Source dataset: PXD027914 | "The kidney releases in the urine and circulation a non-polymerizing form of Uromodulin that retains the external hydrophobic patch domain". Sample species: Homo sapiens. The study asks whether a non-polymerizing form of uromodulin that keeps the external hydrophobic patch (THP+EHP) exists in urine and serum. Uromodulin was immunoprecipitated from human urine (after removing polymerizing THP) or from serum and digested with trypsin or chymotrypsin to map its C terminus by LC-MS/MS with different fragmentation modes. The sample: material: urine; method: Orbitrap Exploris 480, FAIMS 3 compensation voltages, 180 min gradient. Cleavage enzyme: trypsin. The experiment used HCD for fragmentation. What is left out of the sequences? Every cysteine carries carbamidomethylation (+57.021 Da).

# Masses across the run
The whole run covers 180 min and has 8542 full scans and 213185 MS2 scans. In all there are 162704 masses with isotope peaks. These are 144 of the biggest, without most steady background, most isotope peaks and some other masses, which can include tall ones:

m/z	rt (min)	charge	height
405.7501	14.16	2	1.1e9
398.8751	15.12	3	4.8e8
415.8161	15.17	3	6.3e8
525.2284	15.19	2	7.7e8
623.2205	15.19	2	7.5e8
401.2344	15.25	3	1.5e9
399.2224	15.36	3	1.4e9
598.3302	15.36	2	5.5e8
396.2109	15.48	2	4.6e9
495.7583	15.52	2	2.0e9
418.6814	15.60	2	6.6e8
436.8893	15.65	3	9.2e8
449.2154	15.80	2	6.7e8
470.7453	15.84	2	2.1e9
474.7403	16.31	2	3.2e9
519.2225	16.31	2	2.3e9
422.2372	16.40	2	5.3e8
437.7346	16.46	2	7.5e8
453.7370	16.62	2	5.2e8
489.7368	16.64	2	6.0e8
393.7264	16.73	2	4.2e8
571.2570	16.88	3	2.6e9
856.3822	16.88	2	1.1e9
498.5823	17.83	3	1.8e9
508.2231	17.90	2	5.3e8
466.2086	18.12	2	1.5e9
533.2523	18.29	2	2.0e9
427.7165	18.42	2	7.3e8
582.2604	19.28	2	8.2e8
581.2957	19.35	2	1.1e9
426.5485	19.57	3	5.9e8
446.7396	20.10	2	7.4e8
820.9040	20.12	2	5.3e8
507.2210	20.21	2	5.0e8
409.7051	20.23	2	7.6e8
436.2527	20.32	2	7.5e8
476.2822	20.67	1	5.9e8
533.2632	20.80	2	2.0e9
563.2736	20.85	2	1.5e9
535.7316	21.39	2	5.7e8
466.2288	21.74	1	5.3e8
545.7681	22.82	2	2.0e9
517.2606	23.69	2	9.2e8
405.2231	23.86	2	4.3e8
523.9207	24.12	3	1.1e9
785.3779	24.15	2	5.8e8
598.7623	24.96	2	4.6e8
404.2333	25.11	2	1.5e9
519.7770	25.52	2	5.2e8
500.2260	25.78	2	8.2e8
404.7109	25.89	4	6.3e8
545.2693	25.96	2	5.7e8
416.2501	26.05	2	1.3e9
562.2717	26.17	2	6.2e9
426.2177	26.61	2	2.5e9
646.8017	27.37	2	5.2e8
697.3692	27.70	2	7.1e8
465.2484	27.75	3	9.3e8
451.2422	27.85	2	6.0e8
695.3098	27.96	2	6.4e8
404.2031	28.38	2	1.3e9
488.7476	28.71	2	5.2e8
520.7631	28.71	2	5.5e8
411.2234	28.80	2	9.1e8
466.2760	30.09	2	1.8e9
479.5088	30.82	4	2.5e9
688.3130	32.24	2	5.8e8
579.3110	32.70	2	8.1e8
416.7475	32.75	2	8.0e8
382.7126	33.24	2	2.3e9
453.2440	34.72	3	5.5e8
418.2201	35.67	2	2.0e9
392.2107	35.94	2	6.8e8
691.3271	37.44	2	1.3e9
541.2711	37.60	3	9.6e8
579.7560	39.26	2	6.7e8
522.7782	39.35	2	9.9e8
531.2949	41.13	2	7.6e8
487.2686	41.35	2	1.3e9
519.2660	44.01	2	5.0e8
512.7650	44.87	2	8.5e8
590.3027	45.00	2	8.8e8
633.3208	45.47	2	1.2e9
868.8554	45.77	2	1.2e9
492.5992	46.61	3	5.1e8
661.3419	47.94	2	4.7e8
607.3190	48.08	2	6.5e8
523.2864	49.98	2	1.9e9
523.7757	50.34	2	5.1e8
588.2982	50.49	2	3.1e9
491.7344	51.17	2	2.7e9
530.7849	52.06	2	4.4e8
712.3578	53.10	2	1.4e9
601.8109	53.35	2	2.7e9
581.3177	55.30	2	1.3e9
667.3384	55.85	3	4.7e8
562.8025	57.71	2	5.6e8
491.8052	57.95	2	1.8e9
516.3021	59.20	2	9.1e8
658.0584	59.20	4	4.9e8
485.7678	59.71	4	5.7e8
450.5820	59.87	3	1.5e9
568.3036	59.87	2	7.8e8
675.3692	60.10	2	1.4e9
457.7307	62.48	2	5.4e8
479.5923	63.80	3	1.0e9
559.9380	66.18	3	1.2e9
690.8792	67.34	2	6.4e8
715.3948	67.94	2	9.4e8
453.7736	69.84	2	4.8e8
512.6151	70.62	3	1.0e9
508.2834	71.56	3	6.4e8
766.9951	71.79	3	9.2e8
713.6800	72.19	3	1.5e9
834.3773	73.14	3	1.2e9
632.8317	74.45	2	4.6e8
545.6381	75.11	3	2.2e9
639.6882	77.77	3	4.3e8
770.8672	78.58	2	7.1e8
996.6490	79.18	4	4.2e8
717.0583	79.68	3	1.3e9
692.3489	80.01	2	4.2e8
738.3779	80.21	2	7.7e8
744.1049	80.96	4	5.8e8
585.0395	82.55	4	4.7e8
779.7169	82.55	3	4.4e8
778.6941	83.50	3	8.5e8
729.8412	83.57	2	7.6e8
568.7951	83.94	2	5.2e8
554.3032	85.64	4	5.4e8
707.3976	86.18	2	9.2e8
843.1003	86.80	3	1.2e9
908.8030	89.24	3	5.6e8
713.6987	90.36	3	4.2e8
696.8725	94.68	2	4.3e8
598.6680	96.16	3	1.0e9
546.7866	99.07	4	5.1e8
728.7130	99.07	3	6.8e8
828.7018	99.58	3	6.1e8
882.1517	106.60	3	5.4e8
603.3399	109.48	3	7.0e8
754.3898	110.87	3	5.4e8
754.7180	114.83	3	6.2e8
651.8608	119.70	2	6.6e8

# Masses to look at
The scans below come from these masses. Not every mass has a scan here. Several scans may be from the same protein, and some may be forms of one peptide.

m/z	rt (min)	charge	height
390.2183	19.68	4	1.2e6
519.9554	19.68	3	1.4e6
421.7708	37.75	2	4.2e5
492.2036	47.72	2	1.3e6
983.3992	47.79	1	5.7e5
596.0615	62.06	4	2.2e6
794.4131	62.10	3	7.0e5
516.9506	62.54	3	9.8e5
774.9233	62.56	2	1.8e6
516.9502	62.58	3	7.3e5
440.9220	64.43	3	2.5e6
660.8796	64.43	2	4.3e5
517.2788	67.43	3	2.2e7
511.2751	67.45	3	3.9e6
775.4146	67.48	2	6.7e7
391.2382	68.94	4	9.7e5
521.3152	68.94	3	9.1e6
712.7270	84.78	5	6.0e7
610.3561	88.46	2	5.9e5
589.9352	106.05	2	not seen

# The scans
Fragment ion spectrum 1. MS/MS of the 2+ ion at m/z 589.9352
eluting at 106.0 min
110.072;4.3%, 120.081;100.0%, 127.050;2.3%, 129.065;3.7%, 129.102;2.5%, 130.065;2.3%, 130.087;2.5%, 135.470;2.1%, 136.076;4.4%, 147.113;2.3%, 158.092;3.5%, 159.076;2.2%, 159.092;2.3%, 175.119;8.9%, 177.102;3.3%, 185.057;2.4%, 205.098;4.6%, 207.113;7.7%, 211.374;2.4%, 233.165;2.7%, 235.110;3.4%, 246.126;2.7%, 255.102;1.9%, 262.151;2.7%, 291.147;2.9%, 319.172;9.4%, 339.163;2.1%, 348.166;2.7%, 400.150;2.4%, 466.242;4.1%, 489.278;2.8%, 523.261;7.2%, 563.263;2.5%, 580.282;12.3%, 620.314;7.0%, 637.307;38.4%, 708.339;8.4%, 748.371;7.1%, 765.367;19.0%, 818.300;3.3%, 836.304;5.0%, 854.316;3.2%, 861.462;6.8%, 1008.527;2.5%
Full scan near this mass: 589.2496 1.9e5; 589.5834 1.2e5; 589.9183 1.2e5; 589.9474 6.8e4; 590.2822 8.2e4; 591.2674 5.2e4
Ions assigned: no ion series assigned
Plausible peptides: unidentified
A peptide near this m/z would explain some peaks: FSSCGGGGGSFGAGGGFGSR, charge 3, m/z 589.25; its peaks: 175.119 (y1), 235.110 (b2), 262.151 (y2), 319.172 (y3), 466.242 (y4), 523.261 (y5), 580.282 (y6), 637.307 (y7), 708.339 (y8), 765.367 (y9), 854.316 (b10)

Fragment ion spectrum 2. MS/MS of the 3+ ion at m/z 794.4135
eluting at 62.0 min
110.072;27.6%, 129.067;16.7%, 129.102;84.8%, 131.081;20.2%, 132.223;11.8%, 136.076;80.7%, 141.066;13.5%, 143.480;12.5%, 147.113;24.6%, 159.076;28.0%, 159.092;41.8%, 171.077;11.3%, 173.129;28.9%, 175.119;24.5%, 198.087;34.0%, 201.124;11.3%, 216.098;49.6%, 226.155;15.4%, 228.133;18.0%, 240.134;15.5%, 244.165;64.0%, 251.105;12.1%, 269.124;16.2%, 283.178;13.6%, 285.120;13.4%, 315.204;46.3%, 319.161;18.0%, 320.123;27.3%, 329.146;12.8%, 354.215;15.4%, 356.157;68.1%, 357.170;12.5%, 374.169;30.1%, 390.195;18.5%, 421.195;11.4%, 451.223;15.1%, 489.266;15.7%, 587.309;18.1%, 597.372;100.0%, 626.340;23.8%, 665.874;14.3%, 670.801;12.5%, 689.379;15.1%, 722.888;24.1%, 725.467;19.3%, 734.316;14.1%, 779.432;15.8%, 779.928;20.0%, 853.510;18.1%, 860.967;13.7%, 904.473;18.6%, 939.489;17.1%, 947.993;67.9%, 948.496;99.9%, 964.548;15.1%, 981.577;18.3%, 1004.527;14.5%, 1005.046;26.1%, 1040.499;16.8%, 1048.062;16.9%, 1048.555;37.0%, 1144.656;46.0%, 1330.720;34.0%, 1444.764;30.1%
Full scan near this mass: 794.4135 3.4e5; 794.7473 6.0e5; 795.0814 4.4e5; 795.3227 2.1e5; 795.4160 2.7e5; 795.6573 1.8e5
Ions assigned: 147.113 (y1), 244.165 (y2), 315.204 (y3), 597.372 (y6), 725.467 (y7), 853.510 (y8), 981.577 (y9), 1144.656 (y10), 1330.720 (y11), 665.874 (y11²⁺), 1444.764 (y12), 722.888 (y12²⁺), 779.432 (y13²⁺), 860.967 (y14²⁺), 904.473 (y15²⁺), 947.993 (y16²⁺), 1004.527 (y17²⁺), 1048.062 (y18²⁺), 159.076 (b2), 374.169 (b4), 129.102 (y1-H2O), 226.155 (y2-H2O), 964.548 (y9-NH3), 939.489 (y16-NH3²⁺), 141.066 (b2-H2O), 269.124 (b3-H2O), 356.157 (b4-H2O), 131.081 (a2), 173.129 (int SI-CO), 198.087 (int SQ-H2O), 201.124 (int SI), 216.098 (int SQ), 228.133 (int LN), 283.178 (int KPG), 354.215 (int QKP), 136.076 (imm(Y)), 159.092 (imm(W)), 779.928 (y13²⁺ M+1), 948.496 (y16²⁺ M+1), 1048.555 (y18²⁺ M+1)
Plausible peptides:
* ASQSISSYLNWYQQKPGKAPK (confidence 99%)

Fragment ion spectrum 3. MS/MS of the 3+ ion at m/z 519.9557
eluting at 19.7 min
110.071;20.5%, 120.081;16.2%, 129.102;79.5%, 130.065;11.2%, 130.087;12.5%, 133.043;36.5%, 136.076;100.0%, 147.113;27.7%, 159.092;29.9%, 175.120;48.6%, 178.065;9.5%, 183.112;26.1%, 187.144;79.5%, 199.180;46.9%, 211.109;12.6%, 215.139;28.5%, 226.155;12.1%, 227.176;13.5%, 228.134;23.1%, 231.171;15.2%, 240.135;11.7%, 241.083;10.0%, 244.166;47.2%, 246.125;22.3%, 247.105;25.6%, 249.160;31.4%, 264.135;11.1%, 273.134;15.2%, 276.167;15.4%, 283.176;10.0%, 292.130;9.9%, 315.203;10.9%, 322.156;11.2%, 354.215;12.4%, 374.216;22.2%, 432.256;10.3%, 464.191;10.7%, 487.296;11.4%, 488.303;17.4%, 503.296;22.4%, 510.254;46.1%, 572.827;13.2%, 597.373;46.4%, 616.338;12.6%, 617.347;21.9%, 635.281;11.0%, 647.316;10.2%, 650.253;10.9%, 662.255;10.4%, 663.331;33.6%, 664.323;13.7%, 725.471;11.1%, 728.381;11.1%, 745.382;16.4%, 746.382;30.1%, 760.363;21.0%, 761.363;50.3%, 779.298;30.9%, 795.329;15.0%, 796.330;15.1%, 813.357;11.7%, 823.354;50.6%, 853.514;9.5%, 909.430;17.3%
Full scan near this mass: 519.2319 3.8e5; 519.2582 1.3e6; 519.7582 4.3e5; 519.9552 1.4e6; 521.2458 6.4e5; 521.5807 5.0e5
Compared with scan 2, this peptide measures about 823.37 Da lighter. The peaks in common include that scan's y1, y2, y3, y6 and y7.
Ions assigned: 147.113 (y1), 244.166 (y2), 315.203 (y3), 597.373 (y6), 725.471 (y7), 572.827 (y10²⁺), 228.134 (b2), 129.102 (y1-H2O), 130.087 (y1-NH3), 226.155 (y2-H2O), 211.109 (b2-NH3), 283.176 (int KPG), 354.215 (int QKP), 464.191 (int NWY), 136.076 (imm(Y)), 159.092 (imm(W))
Plausible peptides:
* LNWYQQKPGKAPK (confidence 99%)

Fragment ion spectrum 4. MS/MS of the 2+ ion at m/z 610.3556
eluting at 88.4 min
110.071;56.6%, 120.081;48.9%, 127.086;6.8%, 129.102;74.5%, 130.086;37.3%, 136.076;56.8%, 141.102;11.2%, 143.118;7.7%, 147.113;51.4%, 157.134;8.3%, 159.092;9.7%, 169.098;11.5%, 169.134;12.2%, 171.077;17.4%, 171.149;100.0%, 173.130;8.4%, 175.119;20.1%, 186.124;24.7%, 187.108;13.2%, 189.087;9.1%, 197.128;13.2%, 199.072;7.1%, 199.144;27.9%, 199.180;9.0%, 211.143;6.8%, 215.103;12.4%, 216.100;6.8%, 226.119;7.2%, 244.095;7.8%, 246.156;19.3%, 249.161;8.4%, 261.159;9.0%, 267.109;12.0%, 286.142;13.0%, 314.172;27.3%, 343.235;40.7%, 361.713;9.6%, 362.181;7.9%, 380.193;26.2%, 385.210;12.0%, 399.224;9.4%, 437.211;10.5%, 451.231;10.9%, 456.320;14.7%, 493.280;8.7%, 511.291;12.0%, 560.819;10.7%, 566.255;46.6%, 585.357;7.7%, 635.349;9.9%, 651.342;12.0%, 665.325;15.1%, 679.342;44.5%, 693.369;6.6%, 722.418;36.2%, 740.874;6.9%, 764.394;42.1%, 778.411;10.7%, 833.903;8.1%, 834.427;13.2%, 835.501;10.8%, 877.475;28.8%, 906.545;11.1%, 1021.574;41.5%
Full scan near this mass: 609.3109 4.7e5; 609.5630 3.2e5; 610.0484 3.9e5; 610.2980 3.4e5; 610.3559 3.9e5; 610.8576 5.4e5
Ions assigned: 147.113 (y1), 343.235 (y3), 456.320 (y4), 585.357 (y5), 722.418 (y6), 361.713 (y6²⁺), 835.501 (y7), 906.545 (y8), 1021.574 (y9), 511.291 (y9²⁺), 560.819 (y10²⁺), 199.144 (b2), 314.172 (b3), 385.210 (b4), 635.349 (b6), 764.394 (b7), 877.475 (b8), 129.102 (y1-H2O), 130.086 (y1-NH3), 171.149 (a2), 169.134 (int PV-CO), 187.108 (int VD-CO), 197.128 (int PV), 211.143 (int IP), 215.103 (int VD), 267.109 (int HE), 286.142 (int VDA), 362.181 (int LHE-H2O), 380.193 (int LHE), 399.224 (int VDAL), 437.211 (int DALH), 451.231 (int ALHE), 493.280 (int LHEI), 110.071 (imm(H))
Plausible peptides:
* VVDALHEIPVK (confidence 99%)

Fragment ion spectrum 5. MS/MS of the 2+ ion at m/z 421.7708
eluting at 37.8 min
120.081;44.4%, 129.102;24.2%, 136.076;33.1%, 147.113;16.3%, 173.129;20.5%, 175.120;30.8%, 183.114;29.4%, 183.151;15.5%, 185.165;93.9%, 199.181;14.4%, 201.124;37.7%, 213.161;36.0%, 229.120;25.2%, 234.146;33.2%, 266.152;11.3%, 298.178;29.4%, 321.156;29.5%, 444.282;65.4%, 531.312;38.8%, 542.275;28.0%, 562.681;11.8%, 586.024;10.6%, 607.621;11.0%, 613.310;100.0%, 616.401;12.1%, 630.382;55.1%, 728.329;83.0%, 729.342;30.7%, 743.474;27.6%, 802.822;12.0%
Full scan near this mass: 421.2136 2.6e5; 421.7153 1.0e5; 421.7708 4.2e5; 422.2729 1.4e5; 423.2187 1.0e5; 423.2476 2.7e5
Ions assigned: 147.113 (y1), 234.146 (y2), 444.282 (y4), 531.312 (y5), 630.382 (y6), 743.474 (y7), 213.161 (b2), 129.102 (y1-H2O), 185.165 (a2), 298.178 (int SPL)
Plausible peptides:
* VLVSPLSK (confidence 99%)

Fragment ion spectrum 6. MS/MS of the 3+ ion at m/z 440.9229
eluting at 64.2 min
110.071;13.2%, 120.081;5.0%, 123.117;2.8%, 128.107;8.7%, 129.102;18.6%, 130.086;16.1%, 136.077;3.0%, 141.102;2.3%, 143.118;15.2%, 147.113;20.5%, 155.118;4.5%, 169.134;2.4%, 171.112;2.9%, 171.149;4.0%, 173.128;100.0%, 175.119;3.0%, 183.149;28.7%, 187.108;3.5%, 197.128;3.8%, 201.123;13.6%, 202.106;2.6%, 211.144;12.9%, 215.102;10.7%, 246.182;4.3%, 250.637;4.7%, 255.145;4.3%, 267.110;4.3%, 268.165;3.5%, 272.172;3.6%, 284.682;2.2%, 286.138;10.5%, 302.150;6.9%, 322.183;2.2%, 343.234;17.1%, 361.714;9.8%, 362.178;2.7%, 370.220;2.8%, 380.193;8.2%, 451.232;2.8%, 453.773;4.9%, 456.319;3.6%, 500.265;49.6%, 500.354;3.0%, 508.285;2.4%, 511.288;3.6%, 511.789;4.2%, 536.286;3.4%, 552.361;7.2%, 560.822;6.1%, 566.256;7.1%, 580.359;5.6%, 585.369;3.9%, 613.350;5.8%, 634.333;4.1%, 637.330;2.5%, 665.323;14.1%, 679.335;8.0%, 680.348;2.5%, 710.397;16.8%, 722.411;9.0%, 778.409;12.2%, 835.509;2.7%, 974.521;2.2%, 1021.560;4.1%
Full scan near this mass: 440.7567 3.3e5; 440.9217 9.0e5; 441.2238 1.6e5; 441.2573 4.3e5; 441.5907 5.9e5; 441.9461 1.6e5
Relative to scan 4, this peptide measures about 101.05 Da heavier. The peaks in common include scan 4's y4, y5, y6, y6²⁺, y7, y9, y9²⁺ and y10²⁺.
Ions assigned: 147.113 (y1), 246.182 (y2), 343.234 (y3), 456.319 (y4), 585.369 (y5), 722.411 (y6), 361.714 (y6²⁺), 835.509 (y7), 453.773 (y8²⁺), 1021.560 (y9), 511.288 (y9²⁺), 560.822 (y10²⁺), 201.123 (b2), 129.102 (y1-H2O), 130.086 (y1-NH3), 173.128 (a2), 169.134 (int PV-CO), 183.149 (int IP-CO), 187.108 (int VD-CO), 197.128 (int PV), 211.144 (int IP), 215.102 (int VD), 267.110 (int HE), 286.138 (int VDA), 380.193 (int LHE), 451.232 (int ALHE), 110.071 (imm(H)), 511.789 (y9²⁺ M+1)
Plausible peptides:
* TVVDALHEIPVK (confidence 99%)

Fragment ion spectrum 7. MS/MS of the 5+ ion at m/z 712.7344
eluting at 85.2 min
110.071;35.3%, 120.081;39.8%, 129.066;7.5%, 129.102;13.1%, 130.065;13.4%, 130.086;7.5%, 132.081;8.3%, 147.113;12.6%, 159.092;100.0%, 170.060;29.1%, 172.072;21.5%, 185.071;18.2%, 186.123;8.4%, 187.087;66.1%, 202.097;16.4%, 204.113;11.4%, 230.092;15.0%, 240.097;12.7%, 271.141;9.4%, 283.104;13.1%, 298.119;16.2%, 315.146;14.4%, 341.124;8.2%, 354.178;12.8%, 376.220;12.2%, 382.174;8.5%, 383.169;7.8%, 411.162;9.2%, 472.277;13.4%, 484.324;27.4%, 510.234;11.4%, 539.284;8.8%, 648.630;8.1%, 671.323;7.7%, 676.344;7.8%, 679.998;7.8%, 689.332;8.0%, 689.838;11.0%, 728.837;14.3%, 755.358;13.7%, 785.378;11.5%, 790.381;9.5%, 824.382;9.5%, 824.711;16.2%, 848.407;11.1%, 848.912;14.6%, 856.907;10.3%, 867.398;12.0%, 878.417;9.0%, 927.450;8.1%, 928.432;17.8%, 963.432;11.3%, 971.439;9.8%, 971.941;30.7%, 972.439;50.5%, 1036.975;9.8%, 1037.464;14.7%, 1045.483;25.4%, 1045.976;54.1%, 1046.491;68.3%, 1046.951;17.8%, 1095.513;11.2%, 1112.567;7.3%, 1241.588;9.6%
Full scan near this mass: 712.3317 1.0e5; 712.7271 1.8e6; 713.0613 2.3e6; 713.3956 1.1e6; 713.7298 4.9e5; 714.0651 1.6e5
Ions assigned: 147.113 (y1), 376.220 (y3), 539.284 (y4), 676.344 (y5), 928.432 (y7), 1112.567 (y9), 1241.588 (y10), 689.838 (y11²⁺), 755.358 (y12²⁺), 848.407 (y14²⁺), 1095.513 (b28³⁺), 129.102 (y1-H2O), 130.086 (y1-NH3), 110.071 (imm(H)), 120.081 (imm(F)), 159.092 (imm(W)), 848.912 (y14²⁺ M+1)
Plausible peptides:
* LSVPTSEWQRGDVFTCSVMHEALHN(deam)HYTQK picked at isotope +1 (confidence 50%)
* LSVPTSEWQ(deam)RGDVFTCSVMHEALHN(deam)HYTQK (confidence 30%)
The extra dalton could be deamidation or an isotope peak.

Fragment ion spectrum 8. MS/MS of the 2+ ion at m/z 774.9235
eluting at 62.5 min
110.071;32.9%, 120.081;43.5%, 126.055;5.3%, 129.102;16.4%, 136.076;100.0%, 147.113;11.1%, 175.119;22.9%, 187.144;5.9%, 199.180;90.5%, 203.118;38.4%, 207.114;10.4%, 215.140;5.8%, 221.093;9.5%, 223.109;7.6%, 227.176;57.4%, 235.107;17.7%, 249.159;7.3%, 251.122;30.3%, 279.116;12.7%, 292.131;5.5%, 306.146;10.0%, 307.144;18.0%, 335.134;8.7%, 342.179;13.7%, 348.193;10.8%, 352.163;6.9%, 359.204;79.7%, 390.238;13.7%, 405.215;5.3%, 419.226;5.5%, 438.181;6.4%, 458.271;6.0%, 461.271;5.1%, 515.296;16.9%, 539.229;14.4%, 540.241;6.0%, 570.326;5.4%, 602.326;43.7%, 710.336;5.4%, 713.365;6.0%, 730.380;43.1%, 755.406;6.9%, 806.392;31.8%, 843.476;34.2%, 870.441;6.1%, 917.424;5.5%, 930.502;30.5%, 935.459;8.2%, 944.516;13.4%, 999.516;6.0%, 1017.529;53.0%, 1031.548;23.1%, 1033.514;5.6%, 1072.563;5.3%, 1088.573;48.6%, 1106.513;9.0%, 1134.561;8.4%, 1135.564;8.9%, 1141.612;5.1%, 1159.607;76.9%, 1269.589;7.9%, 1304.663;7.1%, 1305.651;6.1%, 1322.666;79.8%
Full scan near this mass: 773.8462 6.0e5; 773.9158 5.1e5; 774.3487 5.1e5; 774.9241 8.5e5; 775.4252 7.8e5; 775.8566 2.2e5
Ions assigned: 175.119 (y1), 359.204 (y3), 458.271 (y4), 515.296 (y5), 602.326 (y6), 730.380 (y7), 843.476 (y8), 930.502 (y9), 1017.529 (y10), 1088.573 (y11), 1159.607 (y12), 1322.666 (y13), 227.176 (b2), 390.238 (b3), 461.271 (b4), 342.179 (y3-NH3), 713.365 (y7-NH3), 999.516 (y10-H2O), 1141.612 (y12-H2O), 1304.663 (y13-H2O), 1305.651 (y13-NH3), 199.180 (a2), 207.114 (int YA-CO), 235.107 (int YA), 306.146 (int YAA), 348.193 (int IYA), 419.226 (int IYAA), 136.076 (imm(Y))
Plausible peptides:
* LIYAASSLQSGVPSR (confidence 99%)

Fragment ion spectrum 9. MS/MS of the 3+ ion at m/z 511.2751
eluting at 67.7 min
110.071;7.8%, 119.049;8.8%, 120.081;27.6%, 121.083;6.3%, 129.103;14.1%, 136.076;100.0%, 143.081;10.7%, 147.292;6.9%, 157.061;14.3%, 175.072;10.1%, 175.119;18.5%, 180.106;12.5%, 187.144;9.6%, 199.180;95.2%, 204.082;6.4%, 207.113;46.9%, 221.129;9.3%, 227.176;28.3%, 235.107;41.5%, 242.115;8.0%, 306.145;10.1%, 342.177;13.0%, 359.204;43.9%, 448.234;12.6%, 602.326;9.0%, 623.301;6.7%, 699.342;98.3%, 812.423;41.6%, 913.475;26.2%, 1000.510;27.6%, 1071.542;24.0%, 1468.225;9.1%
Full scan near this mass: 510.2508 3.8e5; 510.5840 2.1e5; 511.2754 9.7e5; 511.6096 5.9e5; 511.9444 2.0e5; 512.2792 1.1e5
Against scan 8, this peptide measures about 17.03 Da lighter. The peaks in common include scan 8's b2, y1, y3 and y6. Moved by the same mass: scan 8's y9 to 913.475, y10 to 1000.510, y11 to 1071.542.
Ions assigned: 175.119 (y1), 359.204 (y3), 180.106 (y3²⁺), 602.326 (y6), 913.475 (y9), 1000.510 (y10), 1071.542 (y11), 227.176 (b2), 342.177 (y3-NH3), 221.129 (y4-NH3²⁺), 448.234 (y9-H2O²⁺), 199.180 (a2), 143.081 (int AA), 157.061 (int SS-H2O), 175.072 (int SS), 207.113 (int YA-CO), 235.107 (int YA), 306.145 (int YAA), 136.076 (imm(Y))
Plausible peptides:
* LIYAASSLQ(-nh3)SGVPSR (confidence 70%)

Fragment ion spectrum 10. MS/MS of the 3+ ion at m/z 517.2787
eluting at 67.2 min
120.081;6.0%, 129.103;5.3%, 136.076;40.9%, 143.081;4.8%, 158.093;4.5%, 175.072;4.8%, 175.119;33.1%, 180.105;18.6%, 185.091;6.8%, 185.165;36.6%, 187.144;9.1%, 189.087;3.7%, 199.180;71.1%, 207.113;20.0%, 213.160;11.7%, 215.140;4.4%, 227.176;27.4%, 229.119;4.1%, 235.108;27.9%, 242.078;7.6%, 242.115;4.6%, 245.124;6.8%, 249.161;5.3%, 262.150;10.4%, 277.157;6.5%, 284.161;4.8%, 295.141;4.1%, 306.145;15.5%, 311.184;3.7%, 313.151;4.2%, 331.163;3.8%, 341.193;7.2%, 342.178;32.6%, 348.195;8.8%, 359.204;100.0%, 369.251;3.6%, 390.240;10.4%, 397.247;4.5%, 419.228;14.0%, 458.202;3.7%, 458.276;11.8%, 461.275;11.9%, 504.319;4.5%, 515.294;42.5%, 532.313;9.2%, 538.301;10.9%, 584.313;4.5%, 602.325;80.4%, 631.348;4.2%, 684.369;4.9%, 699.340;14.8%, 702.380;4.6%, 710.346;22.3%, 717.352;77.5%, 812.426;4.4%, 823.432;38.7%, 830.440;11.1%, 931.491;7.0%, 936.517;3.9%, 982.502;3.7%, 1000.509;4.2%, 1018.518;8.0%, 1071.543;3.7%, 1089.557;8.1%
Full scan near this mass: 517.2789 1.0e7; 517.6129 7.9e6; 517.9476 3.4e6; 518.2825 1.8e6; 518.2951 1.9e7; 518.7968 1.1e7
Relative to scan 8, this peptide measures about 0.98 Da heavier. Recurring here: scan 8's b2, b3, b4, y1, y3, y4, y5 and y6. Shifted by that mass: that scan's y9 to 931.491, y10 to 1018.518, y11 to 1089.557.
Ions assigned: 175.119 (y1), 262.150 (y2), 359.204 (y3), 180.105 (y3²⁺), 458.276 (y4), 515.294 (y5), 602.325 (y6), 931.491 (y9), 1018.518 (y10), 1089.557 (y11), 227.176 (b2), 390.240 (b3), 461.275 (b4), 532.313 (b5), 158.093 (y1-NH3), 245.124 (y2-NH3), 341.193 (y3-H2O), 342.178 (y3-NH3), 584.313 (y6-H2O), 1000.509 (y10-H2O), 1071.543 (y11-H2O), 199.180 (a2), 504.319 (a5), 143.081 (int AA), 175.072 (int SS), 185.091 (int PS), 207.113 (int YA-CO), 235.108 (int YA), 249.161 (int IY-CO), 277.157 (int IY), 284.161 (int VPS), 306.145 (int YAA), 348.195 (int IYA), 419.228 (int IYAA), 136.076 (imm(Y))
Plausible peptides:
* LIYAASSLQ(deam)SGVPSR (confidence 95%)

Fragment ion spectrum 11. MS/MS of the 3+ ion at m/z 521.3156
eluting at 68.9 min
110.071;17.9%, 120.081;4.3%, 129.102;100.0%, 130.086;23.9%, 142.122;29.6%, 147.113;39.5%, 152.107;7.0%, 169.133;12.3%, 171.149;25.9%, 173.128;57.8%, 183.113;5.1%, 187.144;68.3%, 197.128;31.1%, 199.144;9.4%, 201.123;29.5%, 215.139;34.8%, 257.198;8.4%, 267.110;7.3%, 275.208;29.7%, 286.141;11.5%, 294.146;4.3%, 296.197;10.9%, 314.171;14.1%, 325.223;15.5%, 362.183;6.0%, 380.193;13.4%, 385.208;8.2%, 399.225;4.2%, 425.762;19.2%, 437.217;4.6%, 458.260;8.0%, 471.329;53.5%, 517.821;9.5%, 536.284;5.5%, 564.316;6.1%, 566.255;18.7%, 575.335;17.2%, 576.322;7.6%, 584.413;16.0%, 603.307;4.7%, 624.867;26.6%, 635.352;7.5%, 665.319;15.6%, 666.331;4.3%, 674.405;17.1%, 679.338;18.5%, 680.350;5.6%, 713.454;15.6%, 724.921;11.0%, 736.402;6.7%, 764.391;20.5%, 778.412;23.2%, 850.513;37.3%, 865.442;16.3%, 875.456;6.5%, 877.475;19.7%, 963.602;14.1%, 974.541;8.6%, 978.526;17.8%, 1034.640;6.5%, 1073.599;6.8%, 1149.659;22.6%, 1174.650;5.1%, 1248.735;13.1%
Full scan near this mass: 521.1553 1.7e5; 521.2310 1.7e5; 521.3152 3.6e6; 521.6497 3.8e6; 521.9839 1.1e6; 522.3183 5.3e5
Compared with scan 6, the neutral mass is about 241.18 Da heavier. Recurring here: that scan's y1. Moved by the same mass: scan 6's y3 to 584.413 (y5 here), y6 to 963.602 (y8 here).
Ions assigned: 147.113 (y1), 275.208 (y2), 471.329 (y4), 584.413 (y5), 713.454 (y6), 850.513 (y7), 425.762 (y7²⁺), 963.602 (y8), 1034.640 (y9), 517.821 (y9²⁺), 1149.659 (y10), 575.335 (y10²⁺), 1248.735 (y11), 624.867 (y11²⁺), 674.405 (y12²⁺), 724.921 (y13²⁺), 215.139 (b2), 978.526 (b9), 129.102 (y1-H2O), 130.086 (y1-NH3), 257.198 (y2-H2O), 197.128 (b2-H2O), 296.197 (b3-H2O), 1073.599 (b10-H2O), 187.144 (a2), 171.149 (int VV-CO), 173.128 (int TV-CO), 183.113 (int TV-H2O), 199.144 (int VV), 201.123 (int TV), 267.110 (int HE), 286.141 (int VDA), 314.171 (int VVD), 325.223 (int PVK), 362.183 (int LHE-H2O), 380.193 (int LHE), 385.208 (int VVDA), 399.225 (int VDAL), 437.217 (int DALH), 110.071 (imm(H))
Plausible peptides:
* ITVVDALHEIPVKK (confidence 99%)

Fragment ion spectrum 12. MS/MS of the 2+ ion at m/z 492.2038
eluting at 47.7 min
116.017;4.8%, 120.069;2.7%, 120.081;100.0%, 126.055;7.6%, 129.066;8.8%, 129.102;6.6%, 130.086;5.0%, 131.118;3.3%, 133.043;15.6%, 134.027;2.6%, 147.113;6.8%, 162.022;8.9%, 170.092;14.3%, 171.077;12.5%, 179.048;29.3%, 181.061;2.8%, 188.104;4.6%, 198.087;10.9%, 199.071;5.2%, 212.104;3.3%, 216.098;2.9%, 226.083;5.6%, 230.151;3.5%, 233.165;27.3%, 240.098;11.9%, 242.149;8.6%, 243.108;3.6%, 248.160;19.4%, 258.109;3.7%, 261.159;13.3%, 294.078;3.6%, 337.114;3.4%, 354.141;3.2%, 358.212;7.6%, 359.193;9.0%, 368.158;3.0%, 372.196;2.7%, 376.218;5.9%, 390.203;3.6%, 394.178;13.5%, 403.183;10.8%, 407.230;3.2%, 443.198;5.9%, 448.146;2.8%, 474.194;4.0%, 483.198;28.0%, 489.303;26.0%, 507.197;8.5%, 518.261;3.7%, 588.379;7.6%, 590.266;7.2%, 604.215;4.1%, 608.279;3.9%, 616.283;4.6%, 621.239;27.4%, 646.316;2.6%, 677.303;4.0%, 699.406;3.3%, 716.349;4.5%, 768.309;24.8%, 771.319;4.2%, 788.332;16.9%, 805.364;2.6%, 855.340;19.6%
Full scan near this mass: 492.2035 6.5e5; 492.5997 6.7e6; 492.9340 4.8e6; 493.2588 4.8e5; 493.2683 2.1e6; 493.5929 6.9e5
Ions assigned: 179.048 (y1), 294.078 (y2), 507.197 (y4), 621.239 (y5), 768.309 (y6), 855.340 (y7), 216.098 (b2), 805.364 (b7), 403.183 (b7²⁺), 604.215 (y5-NH3), 198.087 (b2-H2O), 199.071 (b2-NH3), 616.283 (b5-NH3), 788.332 (b7-NH3), 394.178 (b7-H2O²⁺), 188.104 (a2), 483.198 (p-H2O²⁺), 443.198 (int NRGD), 120.081 (imm(F)), 133.043 (imm(C(cam)))
Plausible peptides:
* QSFNRGDC (confidence 99%)

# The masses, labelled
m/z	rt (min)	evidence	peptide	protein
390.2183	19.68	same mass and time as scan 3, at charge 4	LNWYQQKPGKAPK	IGKV1-39 (or a close relative)
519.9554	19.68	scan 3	LNWYQQKPGKAPK	IGKV1-39 (or a close relative)
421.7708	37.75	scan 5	VLVSPLSK	IGFBP7
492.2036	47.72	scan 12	QSFNRGDC	-
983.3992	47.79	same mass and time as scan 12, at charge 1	QSFNRGDC	-
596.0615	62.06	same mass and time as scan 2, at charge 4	ASQSISSYLNWYQQKPGKAPK	IGKV1-39
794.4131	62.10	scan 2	ASQSISSYLNWYQQKPGKAPK	IGKV1-39
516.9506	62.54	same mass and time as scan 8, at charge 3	LIYAASSLQSGVPSR	IGKV1-39 (or a close relative)
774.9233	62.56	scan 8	LIYAASSLQSGVPSR	IGKV1-39 (or a close relative)
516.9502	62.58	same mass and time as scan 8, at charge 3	LIYAASSLQSGVPSR	IGKV1-39 (or a close relative)
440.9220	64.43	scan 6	TVVDALHEIPVK	IGFBP7
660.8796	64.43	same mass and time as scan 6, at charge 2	TVVDALHEIPVK	IGFBP7
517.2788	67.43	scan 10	LIYAASSLQ(deam)SGVPSR	IGKV1-39 (or a close relative)
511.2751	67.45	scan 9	LIYAASSLQ(-nh3)SGVPSR (uncertain)	IGKV1-39 (or a close relative), if the peptide is right
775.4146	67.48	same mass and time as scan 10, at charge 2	LIYAASSLQ(deam)SGVPSR	IGKV1-39 (or a close relative)
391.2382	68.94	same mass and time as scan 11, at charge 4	ITVVDALHEIPVKK	IGFBP7
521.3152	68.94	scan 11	ITVVDALHEIPVKK	IGFBP7
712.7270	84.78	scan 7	LSVPTSEWQRGDVFTCSVMHEALHN(deam)HYTQK picked at isotope +1 (only a guess)	-
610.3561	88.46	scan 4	VVDALHEIPVK	IGFBP7
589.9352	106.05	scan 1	unassigned	-

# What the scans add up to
- Scans 2, 3, 8 and 10: 3 peptides of Immunoglobulin kappa variable 1-39 (IGKV1-39, P01597). These scans cover residues 47-67 and 69-83 of its 117 residues. 2 of the peptides could also come from a close relative. Scan 9 may belong here too.
- Scans 4, 5, 6 and 11: 4 peptides of Insulin-like growth factor-binding protein 7 (IGFBP7, Q16270). These scans cover residues 233-240 and 263-276 of its 282 residues.